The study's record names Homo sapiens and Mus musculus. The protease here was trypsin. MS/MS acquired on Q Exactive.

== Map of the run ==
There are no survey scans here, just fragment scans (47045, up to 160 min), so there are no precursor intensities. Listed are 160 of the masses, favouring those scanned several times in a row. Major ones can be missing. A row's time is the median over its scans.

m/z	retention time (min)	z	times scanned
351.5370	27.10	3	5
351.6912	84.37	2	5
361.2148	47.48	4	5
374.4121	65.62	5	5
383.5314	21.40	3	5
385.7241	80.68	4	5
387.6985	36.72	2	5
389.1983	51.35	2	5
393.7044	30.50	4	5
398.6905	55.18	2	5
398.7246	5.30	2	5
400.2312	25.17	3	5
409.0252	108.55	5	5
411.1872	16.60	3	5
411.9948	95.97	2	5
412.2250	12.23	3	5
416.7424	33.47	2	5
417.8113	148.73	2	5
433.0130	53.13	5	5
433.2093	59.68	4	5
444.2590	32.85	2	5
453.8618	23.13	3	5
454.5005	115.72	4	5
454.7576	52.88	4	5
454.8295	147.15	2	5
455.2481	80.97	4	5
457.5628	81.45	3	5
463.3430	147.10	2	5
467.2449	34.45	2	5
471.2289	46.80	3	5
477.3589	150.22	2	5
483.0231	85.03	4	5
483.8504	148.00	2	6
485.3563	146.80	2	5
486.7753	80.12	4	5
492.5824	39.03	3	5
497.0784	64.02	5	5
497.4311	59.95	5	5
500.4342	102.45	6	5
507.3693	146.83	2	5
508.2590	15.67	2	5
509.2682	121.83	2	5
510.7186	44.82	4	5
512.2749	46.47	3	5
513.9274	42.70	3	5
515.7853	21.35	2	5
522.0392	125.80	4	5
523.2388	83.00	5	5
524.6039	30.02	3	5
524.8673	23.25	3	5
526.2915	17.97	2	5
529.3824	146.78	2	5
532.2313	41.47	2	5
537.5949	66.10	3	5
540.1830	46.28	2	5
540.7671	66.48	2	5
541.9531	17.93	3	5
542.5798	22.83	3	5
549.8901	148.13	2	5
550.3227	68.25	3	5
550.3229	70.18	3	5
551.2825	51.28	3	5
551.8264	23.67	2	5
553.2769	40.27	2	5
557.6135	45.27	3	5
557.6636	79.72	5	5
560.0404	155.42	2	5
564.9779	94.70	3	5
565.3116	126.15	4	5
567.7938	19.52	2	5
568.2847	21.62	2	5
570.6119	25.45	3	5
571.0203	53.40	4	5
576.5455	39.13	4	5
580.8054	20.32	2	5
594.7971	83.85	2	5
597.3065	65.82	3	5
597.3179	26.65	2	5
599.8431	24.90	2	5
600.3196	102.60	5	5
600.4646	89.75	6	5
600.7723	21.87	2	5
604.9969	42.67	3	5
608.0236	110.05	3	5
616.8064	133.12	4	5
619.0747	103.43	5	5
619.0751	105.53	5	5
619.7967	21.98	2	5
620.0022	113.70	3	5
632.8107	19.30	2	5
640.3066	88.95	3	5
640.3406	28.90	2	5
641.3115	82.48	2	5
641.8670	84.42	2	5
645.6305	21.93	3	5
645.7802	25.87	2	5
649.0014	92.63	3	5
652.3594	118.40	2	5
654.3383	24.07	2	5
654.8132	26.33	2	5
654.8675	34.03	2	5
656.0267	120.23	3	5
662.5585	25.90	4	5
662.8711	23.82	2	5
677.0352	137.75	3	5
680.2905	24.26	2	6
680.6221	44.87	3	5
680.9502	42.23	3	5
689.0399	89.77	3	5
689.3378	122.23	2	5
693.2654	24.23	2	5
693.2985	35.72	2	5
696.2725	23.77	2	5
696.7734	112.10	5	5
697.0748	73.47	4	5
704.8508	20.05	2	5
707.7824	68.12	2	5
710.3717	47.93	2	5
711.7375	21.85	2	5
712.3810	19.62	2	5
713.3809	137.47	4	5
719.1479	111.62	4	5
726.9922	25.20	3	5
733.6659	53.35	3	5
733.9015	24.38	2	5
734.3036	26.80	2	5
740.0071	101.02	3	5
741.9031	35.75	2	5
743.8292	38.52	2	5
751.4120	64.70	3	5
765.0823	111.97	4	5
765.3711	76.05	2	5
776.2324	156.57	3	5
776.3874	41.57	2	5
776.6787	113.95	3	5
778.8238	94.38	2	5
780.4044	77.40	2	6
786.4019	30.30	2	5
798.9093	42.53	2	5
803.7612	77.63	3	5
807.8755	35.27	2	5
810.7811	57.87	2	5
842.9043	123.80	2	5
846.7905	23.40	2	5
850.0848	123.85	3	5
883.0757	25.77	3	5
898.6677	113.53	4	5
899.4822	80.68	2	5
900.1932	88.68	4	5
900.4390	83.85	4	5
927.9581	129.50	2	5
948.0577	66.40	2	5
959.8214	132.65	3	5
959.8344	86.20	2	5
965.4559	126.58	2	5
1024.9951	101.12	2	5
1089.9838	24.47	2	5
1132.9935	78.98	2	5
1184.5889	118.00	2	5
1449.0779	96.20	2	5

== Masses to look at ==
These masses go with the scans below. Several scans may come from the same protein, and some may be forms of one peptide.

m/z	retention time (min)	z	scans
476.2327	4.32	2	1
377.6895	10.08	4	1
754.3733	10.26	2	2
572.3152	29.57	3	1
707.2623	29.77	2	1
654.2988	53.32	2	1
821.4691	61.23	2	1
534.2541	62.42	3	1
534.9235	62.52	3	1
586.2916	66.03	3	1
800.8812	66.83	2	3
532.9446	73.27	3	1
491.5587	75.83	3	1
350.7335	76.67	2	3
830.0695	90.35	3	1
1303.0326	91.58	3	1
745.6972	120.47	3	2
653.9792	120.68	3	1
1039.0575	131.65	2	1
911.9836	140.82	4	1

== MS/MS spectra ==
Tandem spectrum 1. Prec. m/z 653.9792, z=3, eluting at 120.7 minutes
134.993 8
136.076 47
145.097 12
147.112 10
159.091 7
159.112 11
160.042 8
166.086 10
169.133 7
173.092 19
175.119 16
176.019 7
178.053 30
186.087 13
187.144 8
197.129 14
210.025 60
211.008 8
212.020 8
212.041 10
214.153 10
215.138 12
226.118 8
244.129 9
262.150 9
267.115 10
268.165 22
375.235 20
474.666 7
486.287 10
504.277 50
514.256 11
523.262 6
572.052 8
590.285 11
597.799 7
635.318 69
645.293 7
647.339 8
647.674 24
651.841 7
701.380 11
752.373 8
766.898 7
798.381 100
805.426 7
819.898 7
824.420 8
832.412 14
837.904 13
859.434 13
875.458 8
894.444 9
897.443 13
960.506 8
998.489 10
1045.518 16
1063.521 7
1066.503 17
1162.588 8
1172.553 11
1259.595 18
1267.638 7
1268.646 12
Matched peaks: no ion series assigned
Interpretation: not identified
Some peaks fit a peptide that may have been co-isolated: ATLTADKSSSTVYMELSR (3+), giving b2 173.092, y1 175.119, y2 262.150, y3 375.235, y4 504.277, y5 635.318, b7 701.380, y6 798.381, b11 1063.521, b12 1162.588, y11 1259.595

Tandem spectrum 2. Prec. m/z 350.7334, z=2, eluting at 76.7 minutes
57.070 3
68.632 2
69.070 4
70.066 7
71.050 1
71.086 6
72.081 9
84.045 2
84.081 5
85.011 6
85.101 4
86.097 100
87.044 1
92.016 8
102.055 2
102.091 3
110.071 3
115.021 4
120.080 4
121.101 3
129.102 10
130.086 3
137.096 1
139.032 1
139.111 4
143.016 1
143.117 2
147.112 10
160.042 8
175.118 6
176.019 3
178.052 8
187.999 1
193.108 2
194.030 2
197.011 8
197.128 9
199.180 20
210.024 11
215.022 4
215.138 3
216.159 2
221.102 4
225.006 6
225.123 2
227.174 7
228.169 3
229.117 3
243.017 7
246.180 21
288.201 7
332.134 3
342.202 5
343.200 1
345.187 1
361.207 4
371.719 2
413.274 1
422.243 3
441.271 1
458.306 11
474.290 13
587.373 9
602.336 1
Matched peaks: no ion series assigned
Interpretation: unknown

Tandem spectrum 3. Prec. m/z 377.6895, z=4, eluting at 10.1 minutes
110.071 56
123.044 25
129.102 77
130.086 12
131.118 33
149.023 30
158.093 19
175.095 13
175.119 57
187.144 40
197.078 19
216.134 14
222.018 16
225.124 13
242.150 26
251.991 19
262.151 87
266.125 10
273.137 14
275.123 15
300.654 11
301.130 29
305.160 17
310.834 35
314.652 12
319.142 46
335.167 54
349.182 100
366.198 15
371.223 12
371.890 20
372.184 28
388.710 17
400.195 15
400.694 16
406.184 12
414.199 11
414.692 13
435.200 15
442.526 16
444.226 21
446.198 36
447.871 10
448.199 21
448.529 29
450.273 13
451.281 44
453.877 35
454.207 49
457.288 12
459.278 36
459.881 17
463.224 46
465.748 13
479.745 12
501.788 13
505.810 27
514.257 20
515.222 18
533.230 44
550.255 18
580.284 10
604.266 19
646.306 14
Matched peaks: y1 +R 175.119, y2 +S 262.151, y3 +S 349.182, y3 2+ 175.095, y4 +N 463.224, y5 +S 550.255, b2 +IQ 242.150, b7 2+ 444.226, b8 2+ +A 479.745, b10 2+ +SN 580.284, y1-NH3 158.093, y4-NH3 446.198, y5-NH3 533.230, y6-NH3 604.266, y8-NH3 2+ 435.200, b2-NH3 225.124, b9-H2O 2+ 514.257, int(QKD) 372.184, H immonium 110.071
Interpretation: IQKDHHQASNSSR
Conf.: 0.99
From: Dickkopf-related protein 1 (DKK1, O94907)

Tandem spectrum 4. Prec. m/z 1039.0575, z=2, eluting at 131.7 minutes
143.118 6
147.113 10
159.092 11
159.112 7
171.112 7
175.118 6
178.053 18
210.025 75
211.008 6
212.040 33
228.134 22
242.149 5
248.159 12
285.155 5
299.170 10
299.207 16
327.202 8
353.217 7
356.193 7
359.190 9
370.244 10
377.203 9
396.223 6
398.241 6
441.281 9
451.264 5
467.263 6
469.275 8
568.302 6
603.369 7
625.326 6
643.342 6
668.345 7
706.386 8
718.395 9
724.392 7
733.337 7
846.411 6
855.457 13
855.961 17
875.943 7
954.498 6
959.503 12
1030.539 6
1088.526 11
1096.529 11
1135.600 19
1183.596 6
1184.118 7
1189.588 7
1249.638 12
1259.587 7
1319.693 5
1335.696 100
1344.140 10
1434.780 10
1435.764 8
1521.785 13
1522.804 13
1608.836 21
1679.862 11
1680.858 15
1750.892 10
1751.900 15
Matched peaks: y1 +K 147.113, y2 +T 248.159, y3 +E 377.203, y5 +LI 603.369, y6 +D 718.395, y11 1335.696, y11 2+ 668.345, y13 +SV 1521.785, y14 +S 1608.836, y15 +A 1679.862, y16 +A 1750.892, y16 2+ 875.943, b2 +GI 171.112, b3 +G 228.134, b4 +V 327.202, b5 +A 398.241, b6 +A 469.275, b8 +SS 643.342, y3-H2O 359.190, b6-H2O 451.264, b8-H2O 625.326, b9-H2O 724.392, a2 143.118, a4 299.207, a5 370.244, a6 441.281, prec-NH3 2+ 1030.539, int(VAA) 242.149, int(GVAA) 299.170, int(PMNFKD) 733.337, y15 M+1 1680.858, y16 M+1 1751.900
Interpretation: GIGVAASSVPMNFKDLIETK
Conf.: 0.99
From: Tuftelin-interacting protein 11 (TFIP11, Q9UBB9)

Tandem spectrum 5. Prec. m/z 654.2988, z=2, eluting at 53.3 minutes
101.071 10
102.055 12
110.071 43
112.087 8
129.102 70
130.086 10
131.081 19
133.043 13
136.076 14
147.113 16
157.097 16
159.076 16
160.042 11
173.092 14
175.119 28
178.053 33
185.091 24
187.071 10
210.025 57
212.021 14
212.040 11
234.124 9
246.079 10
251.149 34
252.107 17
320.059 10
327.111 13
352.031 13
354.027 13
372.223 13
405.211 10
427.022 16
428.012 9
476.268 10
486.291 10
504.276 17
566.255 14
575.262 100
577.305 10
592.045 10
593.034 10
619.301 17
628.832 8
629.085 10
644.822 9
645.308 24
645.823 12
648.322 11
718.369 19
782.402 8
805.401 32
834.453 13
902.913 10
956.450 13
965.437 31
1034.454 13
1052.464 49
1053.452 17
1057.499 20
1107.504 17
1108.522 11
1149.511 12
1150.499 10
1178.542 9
Matched peaks: y1 +R 175.119, y3 +TE 405.211, y4 +V 504.276, y5 +D 619.301, y6 +V 718.369, y7 +S 805.401, y8 +C[+57.0215] 965.437, y9 +S 1052.464, y10 +P 1149.511, y10 2+ 575.262, b2 +AS 159.076, y9-H2O 1034.454, y10-H2O 2+ 566.255, a2 131.081, E immonium 102.055, R-NH3 immonium 112.087, C(cam) immonium 133.043
Interpretation: ASPSC[+57.0215]SVDVTER
Conf.: 0.99
From: Serine-rich coiled-coil domain-containing protein 1 (CCSER1, Q9C0I3)

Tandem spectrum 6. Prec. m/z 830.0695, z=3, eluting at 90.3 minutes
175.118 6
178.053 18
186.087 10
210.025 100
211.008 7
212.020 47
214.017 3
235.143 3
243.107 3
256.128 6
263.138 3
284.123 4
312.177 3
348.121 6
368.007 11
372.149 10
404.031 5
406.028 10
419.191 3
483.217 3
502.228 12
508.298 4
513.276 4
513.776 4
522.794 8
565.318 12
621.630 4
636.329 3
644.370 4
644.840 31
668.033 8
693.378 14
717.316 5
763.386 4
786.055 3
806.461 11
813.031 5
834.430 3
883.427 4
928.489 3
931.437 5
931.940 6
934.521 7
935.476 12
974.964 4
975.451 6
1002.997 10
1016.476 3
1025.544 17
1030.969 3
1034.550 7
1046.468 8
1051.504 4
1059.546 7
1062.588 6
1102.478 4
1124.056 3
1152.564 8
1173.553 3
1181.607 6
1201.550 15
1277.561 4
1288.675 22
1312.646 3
Matched peaks: no ion series assigned
Interpretation: unassigned

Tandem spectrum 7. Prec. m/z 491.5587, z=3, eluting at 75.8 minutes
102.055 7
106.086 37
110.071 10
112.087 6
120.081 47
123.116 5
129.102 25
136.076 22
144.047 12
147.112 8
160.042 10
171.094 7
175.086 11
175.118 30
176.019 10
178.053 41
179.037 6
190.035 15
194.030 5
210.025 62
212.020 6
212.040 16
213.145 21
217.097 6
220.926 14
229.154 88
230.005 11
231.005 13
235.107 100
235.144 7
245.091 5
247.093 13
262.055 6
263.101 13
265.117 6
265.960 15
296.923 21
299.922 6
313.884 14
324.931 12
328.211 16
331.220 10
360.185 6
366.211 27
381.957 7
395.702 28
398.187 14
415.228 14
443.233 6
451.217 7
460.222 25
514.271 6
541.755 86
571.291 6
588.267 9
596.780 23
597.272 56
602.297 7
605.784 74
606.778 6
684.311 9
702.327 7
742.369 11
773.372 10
Matched peaks: y1 +R 175.118, y2 +R 331.220, y5 2+ +MQE 360.185, y6 2+ +A 395.702, y7 2+ +E 460.222, y8 2+ +Y 541.755, y9 2+ +Q 605.784, b2 +DF 263.101, y3-NH3 443.233, y4-NH3 571.291, y5-NH3 702.327, y6-NH3 773.372, y7-H2O 2+ 451.217, y9-H2O 2+ 596.780, y9-NH3 2+ 597.272, b2-H2O 245.091, a2 235.107, E immonium 102.055, R-NH3 immonium 112.087, F immonium 120.081, Y immonium 136.076
Interpretation: DFQYEAMQERR
Conf.: 0.99
From: Tuftelin-interacting protein 11 (TFIP11, Q9UBB9)

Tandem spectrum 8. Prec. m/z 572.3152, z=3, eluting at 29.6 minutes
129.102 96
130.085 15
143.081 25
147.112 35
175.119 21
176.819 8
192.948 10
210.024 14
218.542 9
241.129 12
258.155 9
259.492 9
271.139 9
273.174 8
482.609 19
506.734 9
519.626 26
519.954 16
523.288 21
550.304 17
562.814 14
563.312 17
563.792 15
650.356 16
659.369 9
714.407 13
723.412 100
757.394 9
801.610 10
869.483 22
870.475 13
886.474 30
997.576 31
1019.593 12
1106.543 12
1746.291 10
Matched peaks: no ion series assigned
Interpretation: not identified

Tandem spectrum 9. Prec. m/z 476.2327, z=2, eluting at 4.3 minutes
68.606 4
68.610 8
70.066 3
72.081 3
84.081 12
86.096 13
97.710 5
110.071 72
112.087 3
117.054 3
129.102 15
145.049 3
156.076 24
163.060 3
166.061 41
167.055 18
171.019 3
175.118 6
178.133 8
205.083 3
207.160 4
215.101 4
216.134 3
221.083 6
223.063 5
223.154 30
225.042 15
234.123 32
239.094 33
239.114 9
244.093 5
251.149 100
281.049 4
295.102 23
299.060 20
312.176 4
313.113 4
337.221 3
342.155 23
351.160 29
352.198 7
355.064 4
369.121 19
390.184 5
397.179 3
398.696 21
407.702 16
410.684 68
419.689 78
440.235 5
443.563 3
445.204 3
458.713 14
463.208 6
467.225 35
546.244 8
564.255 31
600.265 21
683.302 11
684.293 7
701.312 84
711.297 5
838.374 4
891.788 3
Matched peaks: y1 +H 156.076, y2 +R 312.176, y3 +Q 440.235, y4 +C[+57.0215] 600.265, y5 +T 701.312, y5 2+ 351.160, y6 +H 838.374, y6 2+ 419.689, b2 +LH 251.149, b3 +T 352.198, b6 2+ +C[+57.0215]QR 398.696, y5-H2O 683.302, y5-H2O 2+ 342.155, y6-H2O 2+ 410.684, b6-NH3 2+ 390.184, a2 223.154, prec-H2O 2+ 467.225, int(HT) 239.114, int(TC[+57.0215]QR) 546.244, L/I immonium 86.096, H immonium 110.071, R-NH3 immonium 112.087
Interpretation: LHTC[+57.0215]QRH
Conf.: 0.99
From: Dickkopf-related protein 1 (DKK1, O94907)

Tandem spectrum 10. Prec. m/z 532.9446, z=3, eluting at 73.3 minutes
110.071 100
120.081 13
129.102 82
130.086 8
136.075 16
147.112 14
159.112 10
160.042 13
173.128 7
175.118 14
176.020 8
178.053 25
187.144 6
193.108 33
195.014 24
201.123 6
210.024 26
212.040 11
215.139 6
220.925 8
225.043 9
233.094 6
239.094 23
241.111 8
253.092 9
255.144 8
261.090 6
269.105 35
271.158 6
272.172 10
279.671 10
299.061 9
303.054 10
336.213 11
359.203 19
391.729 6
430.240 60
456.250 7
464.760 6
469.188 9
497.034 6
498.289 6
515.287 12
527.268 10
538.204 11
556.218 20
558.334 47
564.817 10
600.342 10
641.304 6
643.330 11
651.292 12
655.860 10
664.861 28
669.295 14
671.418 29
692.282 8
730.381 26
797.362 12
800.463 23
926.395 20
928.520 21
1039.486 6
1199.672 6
Matched peaks: y1 +R 175.118, y2 +P 272.172, y3 +S 359.203, y4 +A 430.240, y5 +K 558.334, y5 2+ 279.671, y6 +L 671.418, y6 2+ 336.213, y7 +E 800.463, y8 +Q 928.520, y8 2+ 464.760, y10 2+ +SL 564.817, y11 +A 1199.672, y11 2+ 600.342, y12 2+ +E 664.861, y13 2+ +M 730.381, b2 +HM 269.105, b4 +EA 469.188, b5 +S 556.218, b6 +L 669.295, b7 +Q 797.362, b8 +E 926.395, b9 +L 1039.486, y2-NH3 255.144, y5-NH3 2+ 271.158, y7-H2O 2+ 391.729, y8-NH3 2+ 456.250, y12-H2O 2+ 655.860, b5-H2O 538.204, b6-H2O 651.292, a2 241.111, a6 641.304, prec-NH3 3+ 527.268, int(SL-CO) 173.128, int(SL) 201.123, int(ME-CO) 233.094, int(ME) 261.090, H immonium 110.071
Interpretation: HMEASLQELKASPR
Conf.: 0.99
From: Insulin-like growth factor-binding protein 5 (IGFBP5, P24593)

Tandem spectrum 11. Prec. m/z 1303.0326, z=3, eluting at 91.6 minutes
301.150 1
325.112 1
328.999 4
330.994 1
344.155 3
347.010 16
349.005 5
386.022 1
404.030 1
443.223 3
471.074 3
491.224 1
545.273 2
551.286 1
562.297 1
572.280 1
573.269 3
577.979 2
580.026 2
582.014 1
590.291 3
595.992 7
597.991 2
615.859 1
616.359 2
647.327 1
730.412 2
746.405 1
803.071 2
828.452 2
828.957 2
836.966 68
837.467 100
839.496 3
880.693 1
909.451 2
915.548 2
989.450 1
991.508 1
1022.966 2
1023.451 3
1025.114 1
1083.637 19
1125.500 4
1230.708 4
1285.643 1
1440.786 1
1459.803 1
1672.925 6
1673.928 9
Matched peaks: no ion series assigned
Interpretation: no peptide assigned

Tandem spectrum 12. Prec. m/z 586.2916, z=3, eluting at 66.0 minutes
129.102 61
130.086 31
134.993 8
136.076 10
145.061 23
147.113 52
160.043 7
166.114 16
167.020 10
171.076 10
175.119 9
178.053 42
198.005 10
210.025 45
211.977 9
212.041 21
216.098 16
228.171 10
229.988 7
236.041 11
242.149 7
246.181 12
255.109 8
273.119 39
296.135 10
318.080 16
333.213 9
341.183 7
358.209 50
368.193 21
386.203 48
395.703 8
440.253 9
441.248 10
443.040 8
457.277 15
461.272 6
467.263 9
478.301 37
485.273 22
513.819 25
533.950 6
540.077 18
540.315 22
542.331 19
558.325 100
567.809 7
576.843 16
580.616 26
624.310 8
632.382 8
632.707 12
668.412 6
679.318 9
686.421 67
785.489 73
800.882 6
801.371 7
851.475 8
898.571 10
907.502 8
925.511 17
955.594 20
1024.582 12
Matched peaks: y1 +K 147.113, y2 +V 246.181, y4 +SQ 461.272, y5 +P 558.325, y10 925.511, y1-H2O 129.102, y1-NH3 130.086, y2-H2O 228.171, y5-H2O 540.315, y10-H2O 907.502, prec-NH3 3+ 580.616, Y immonium 136.076
Interpretation: APPTAC[+57.0215]YAGAAPAPSQVK
Conf.: 0.80
Also possible: something else - 0.20

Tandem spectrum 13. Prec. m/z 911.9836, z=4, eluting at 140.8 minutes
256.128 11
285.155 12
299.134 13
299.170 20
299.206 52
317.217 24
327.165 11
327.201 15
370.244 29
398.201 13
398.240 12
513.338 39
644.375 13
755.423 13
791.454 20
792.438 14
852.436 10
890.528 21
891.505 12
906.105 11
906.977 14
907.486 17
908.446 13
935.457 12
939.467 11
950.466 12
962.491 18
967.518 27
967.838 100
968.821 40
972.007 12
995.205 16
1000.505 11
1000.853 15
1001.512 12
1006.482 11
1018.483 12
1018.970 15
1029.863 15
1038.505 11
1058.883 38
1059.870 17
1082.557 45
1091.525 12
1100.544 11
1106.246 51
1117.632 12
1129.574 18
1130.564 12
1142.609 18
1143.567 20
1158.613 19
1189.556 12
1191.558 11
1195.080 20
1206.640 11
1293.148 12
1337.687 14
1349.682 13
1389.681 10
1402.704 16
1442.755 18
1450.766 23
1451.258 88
Matched peaks: y3 +IGK 317.217, y5 +PV 513.338, y6 +M 644.375, y7 +F 791.454, y8 +V 890.528, y16 2+ 907.486, y17 2+ +E 972.007, y20 2+ +DLI 1142.609, y21 2+ +K 1206.640, y24 2+ +MNF 1402.704, y25 2+ +P 1451.258, y25 3+ 967.838, y26 3+ +V 1000.853, y27 3+ +S 1029.863, y28 3+ +S 1058.883, y29 3+ +A 1082.557, y30 3+ +A 1106.246, b4 327.201, b5 +A 398.240, b28 3+ 1000.505, y3-H2O 299.206, y25-NH3 2+ 1442.755, a5 370.244, prec-H2O 4+ 906.977, int(GVAA) 299.170
Interpretation: GIGVAASSVPMNFKDLIETKAEEHN[+0.9840]IVFMPVIGK selected as M+2
Conf.: 0.45
Also possible: GIGVAASSVPMNFKDLIETKAEEHNIVFMPVIGK selected as M+3 - 0.25; GIGVAASSVPMN[+0.9840]FKDLIETKAEEHNIVFMPVIGK selected as M+2 - 0.20
From: Tuftelin-interacting protein 11 (TFIP11, Q9UBB9)

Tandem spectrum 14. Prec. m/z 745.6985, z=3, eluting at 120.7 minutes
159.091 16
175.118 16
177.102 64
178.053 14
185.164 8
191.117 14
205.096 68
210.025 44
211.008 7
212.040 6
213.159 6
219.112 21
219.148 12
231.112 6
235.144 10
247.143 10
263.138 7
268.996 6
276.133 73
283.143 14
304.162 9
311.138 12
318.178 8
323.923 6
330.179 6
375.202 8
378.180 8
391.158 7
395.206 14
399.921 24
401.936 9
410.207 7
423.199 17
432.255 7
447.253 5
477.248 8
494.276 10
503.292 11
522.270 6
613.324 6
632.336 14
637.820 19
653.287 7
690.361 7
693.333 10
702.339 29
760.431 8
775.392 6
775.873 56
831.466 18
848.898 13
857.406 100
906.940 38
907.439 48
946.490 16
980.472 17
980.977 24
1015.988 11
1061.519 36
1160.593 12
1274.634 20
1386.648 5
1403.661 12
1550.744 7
Matched peaks: y1 +R 175.118, y2 +E 304.162, y3 +K 432.255, y4 +A 503.292, y5 +E 632.336, y6 +K 760.431, y7 +A 831.466, y8 +D 946.490, y9 +D 1061.519, y10 +V 1160.593, y11 +N 1274.634, y11 2+ 637.820, y12 +E 1403.661, y12 2+ 702.339, y13 +F 1550.744, y13 2+ 775.873, y14 2+ +Y 857.406, y15 2+ +V 906.940, y16 2+ +F 980.472, y17 2+ +A 1015.988, b2 +GF 205.096, b3 +A 276.133, b4 +F 423.199, b5 +V 522.270, y12-NH3 1386.648, y12-H2O 2+ 693.333, y14-NH3 2+ 848.898, a2 177.102, a4 395.206, a5 494.276, int(FA-CO) 191.117, int(FA) 219.112, int(FV-CO) 219.148, int(VY-CO) 235.144, int(FV) 247.143, int(VY) 263.138, int(YF-CO) 283.143, int(YF) 311.138, int(AFV) 318.178, int(FEN) 391.158, int(FVY) 410.207, y15 2+ M+1 907.439, y16 2+ M+1 980.977
Interpretation: GFAFVYFENVDDAKEAKER
Conf.: 0.99
From: Transformer-2 protein homolog beta (TRA2B, P62995)

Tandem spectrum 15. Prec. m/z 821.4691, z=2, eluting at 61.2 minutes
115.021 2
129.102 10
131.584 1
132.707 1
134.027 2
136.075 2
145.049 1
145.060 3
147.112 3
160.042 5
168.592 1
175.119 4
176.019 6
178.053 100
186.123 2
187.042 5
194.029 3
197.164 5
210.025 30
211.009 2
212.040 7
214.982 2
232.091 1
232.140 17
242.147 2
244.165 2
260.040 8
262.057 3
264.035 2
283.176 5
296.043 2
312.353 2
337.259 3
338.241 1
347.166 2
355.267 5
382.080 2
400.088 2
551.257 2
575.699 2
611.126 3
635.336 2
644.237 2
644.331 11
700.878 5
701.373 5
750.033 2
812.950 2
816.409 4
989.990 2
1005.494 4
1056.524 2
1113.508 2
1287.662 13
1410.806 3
Matched peaks: y1 +R 175.119, y2 +G 232.140, y3 +N[+0.9840] 347.166, y10 1005.494, y13 +PGK 1287.662, y13 2+ 644.331, y14 2+ +L 700.878, b3 +KLL 355.267, b14 1410.806, y13-H2O 2+ 635.336, b3-H2O 337.259, b3-NH3 338.241, prec-NH3 2+ 812.950, int(PGK) 283.176
Interpretation: KLLPGKGTTGTQLN[+0.9840]GR
Conf.: 0.90
From: Protein LSM14 homolog B (LSM14B, Q9BX40)

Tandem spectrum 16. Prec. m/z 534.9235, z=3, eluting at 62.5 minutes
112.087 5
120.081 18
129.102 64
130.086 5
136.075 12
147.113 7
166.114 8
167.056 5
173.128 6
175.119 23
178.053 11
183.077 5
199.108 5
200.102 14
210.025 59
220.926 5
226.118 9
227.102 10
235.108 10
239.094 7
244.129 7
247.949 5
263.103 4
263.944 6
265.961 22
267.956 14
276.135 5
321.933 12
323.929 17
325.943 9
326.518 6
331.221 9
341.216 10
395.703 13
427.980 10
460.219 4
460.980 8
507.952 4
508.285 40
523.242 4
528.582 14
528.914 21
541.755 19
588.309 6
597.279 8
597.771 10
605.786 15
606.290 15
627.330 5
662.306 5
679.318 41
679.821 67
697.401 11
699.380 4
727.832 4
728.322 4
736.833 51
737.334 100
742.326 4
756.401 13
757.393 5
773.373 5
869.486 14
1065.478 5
Matched peaks: y1 +R 175.119, y2 +R 331.221, y2 2+ 166.114, y6 2+ 395.703, y8 2+ +YE 541.755, y9 2+ +Q 605.786, y10 2+ +F 679.318, y11 2+ +D 736.833, b2 +KD 244.129, y6-NH3 773.373, y8-NH3 1065.478, y11-H2O 2+ 727.832, y11-NH3 2+ 728.322, b2-H2O 226.118, b2-NH3 227.102, prec-NH3 3+ 528.582, R-NH3 immonium 112.087, F immonium 120.081, Y immonium 136.075, prec-NH3 3+ M+1 528.914, y9 2+ M+1 606.290, y10 2+ M+1 679.821, y11 2+ M+1 737.334
Interpretation: KDFQYEAMQERR selected as M+2
Conf.: 0.99
From: Tuftelin-interacting protein 11 (TFIP11, Q9UBB9)

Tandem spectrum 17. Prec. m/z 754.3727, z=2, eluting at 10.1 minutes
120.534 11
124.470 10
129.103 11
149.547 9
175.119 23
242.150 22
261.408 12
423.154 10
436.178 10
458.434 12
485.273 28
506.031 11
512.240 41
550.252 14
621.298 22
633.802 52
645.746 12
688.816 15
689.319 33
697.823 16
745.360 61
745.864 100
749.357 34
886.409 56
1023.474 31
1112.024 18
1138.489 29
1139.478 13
The same neutral mass as scan 3, in a different charge state and at about the same time. The peaks in common include that scan's b2, y1 and y5.
Matched peaks: y1 +R 175.119, y5 550.252, y6 +A 621.298, y7 +Q 749.357, y8 +H 886.409, y9 +H 1023.474, y9 2+ 512.240, y10 +D 1138.489, y11 2+ +K 633.802, y12 2+ +Q 697.823, b2 +IQ 242.150, b4 +KD 485.273, y12-H2O 2+ 688.816, y12-NH3 2+ 689.319, prec-H2O 2+ 745.360, prec-NH3 2+ 745.864
Interpretation: IQKDHHQASNSSR
Conf.: 0.99
From: Dickkopf-related protein 1 (DKK1, O94907)

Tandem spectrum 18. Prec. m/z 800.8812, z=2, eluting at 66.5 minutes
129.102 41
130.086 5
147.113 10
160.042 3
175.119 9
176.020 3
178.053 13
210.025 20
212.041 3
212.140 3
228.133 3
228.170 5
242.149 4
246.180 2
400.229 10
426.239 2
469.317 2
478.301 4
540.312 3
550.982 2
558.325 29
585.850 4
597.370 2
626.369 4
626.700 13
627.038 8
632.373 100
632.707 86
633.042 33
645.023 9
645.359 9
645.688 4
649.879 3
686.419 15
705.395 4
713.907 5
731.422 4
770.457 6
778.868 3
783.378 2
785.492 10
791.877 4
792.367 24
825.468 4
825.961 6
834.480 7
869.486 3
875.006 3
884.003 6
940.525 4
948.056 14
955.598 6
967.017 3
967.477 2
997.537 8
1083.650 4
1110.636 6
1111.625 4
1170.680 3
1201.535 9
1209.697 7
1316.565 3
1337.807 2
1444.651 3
Matched peaks: y1 +R 175.119, y9 1201.535, y10 +D 1316.565, y11 +K 1444.651, b3 +RKD 400.229, b7 967.477, prec-H2O 2+ 791.877, prec-NH3 2+ 792.367
Interpretation: RKDFQYEAMQER
Conf.: 0.90
From: Tuftelin-interacting protein 11 (TFIP11, Q9UBB9)

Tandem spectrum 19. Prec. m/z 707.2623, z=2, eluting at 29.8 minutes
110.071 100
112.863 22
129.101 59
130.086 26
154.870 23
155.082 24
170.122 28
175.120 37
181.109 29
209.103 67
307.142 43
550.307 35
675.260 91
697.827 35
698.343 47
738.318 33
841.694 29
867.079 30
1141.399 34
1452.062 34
Matched peaks: y2 +C[+57.0215]K 307.142, y6 738.318, b2 +HA 209.103, y1-H2O 129.101, y1-NH3 130.086, a2 181.109, prec-CH4SO 2+ 675.260, H immonium 110.071
Interpretation: HAM[+15.9949]C[+57.0215]C[+57.0215]PGNYC[+57.0215]K
Conf.: 0.90
From: Dickkopf-related protein 1 (DKK1, O94907)

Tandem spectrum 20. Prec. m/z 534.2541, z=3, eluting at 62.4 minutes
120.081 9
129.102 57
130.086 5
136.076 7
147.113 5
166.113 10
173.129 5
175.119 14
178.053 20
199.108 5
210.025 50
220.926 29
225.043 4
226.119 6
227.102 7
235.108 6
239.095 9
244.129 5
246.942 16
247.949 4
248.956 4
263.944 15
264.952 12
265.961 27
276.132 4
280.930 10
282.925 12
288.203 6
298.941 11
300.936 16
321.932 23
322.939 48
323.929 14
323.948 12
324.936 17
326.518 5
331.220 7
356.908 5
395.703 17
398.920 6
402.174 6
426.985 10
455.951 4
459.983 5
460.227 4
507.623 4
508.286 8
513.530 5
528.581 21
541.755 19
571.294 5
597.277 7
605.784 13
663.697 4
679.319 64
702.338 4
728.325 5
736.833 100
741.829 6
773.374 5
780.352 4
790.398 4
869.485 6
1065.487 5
Relative to scan 7, the neutral mass is about 128.09 Da heavier. Recurring here: that scan's y1, y2, y6 2+, y7 2+, y8 2+ and y9 2+.
Matched peaks: y1 +R 175.119, y2 +R 331.220, y2 2+ 166.113, y6 790.398, y6 2+ 395.703, y7 2+ +E 460.227, y8 2+ +Y 541.755, y9 2+ +Q 605.784, y10 2+ +F 679.319, y11 2+ +D 736.833, b2 +KD 244.129, y4-NH3 571.294, y5-NH3 702.338, y6-NH3 773.374, y9-NH3 2+ 597.277, y11-NH3 2+ 728.325, b2-H2O 226.119, b2-NH3 227.102, prec-NH3 3+ 528.581, F immonium 120.081, Y immonium 136.076
Interpretation: KDFQYEAMQERR
Conf.: 0.99
From: Tuftelin-interacting protein 11 (TFIP11, Q9UBB9)

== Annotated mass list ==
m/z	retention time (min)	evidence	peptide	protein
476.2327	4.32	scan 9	LHTC[+57.0215]QRH	DKK1
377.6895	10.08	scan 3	IQKDHHQASNSSR	DKK1
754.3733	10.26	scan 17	IQKDHHQASNSSR	DKK1
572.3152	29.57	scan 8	no label	-
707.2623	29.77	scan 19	HAM[+15.9949]C[+57.0215]C[+57.0215]PGNYC[+57.0215]K	DKK1
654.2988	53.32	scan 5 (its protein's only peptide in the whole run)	ASPSC[+57.0215]SVDVTER	CCSER1 (rests on one peptide)
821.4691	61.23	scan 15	KLLPGKGTTGTQLN[+0.9840]GR	LSM14B
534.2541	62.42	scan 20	KDFQYEAMQERR	TFIP11
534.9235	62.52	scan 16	KDFQYEAMQERR selected as M+2	TFIP11
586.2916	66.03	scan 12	APPTAC[+57.0215]YAGAAPAPSQVK (uncertain)	-
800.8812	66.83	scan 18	RKDFQYEAMQER	TFIP11
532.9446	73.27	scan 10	HMEASLQELKASPR	IGFBP5
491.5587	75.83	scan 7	DFQYEAMQERR	TFIP11
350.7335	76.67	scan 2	no label	-
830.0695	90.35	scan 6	no label	-
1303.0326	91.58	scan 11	no label	-
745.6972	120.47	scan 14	GFAFVYFENVDDAKEAKER	TRA2B
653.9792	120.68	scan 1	no label	-
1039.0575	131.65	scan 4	GIGVAASSVPMNFKDLIETK	TFIP11
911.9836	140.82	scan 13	GIGVAASSVPMNFKDLIETKAEEHN[+0.9840]IVFMPVIGK selected as M+2 (uncertain)	TFIP11

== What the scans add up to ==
- Scans 3, 9, 17 and 19: 3 peptides of Dickkopf-related protein 1 (DKK1, O94907). These scans cover residues 124-134 and 247-266 of its 266 residues.
- Scans 4, 7, 13, 16, 18 and 20: 5 peptides of Tuftelin-interacting protein 11 (TFIP11, Q9UBB9). These scans cover residues 740-752 and 761-794 of its 837 residues.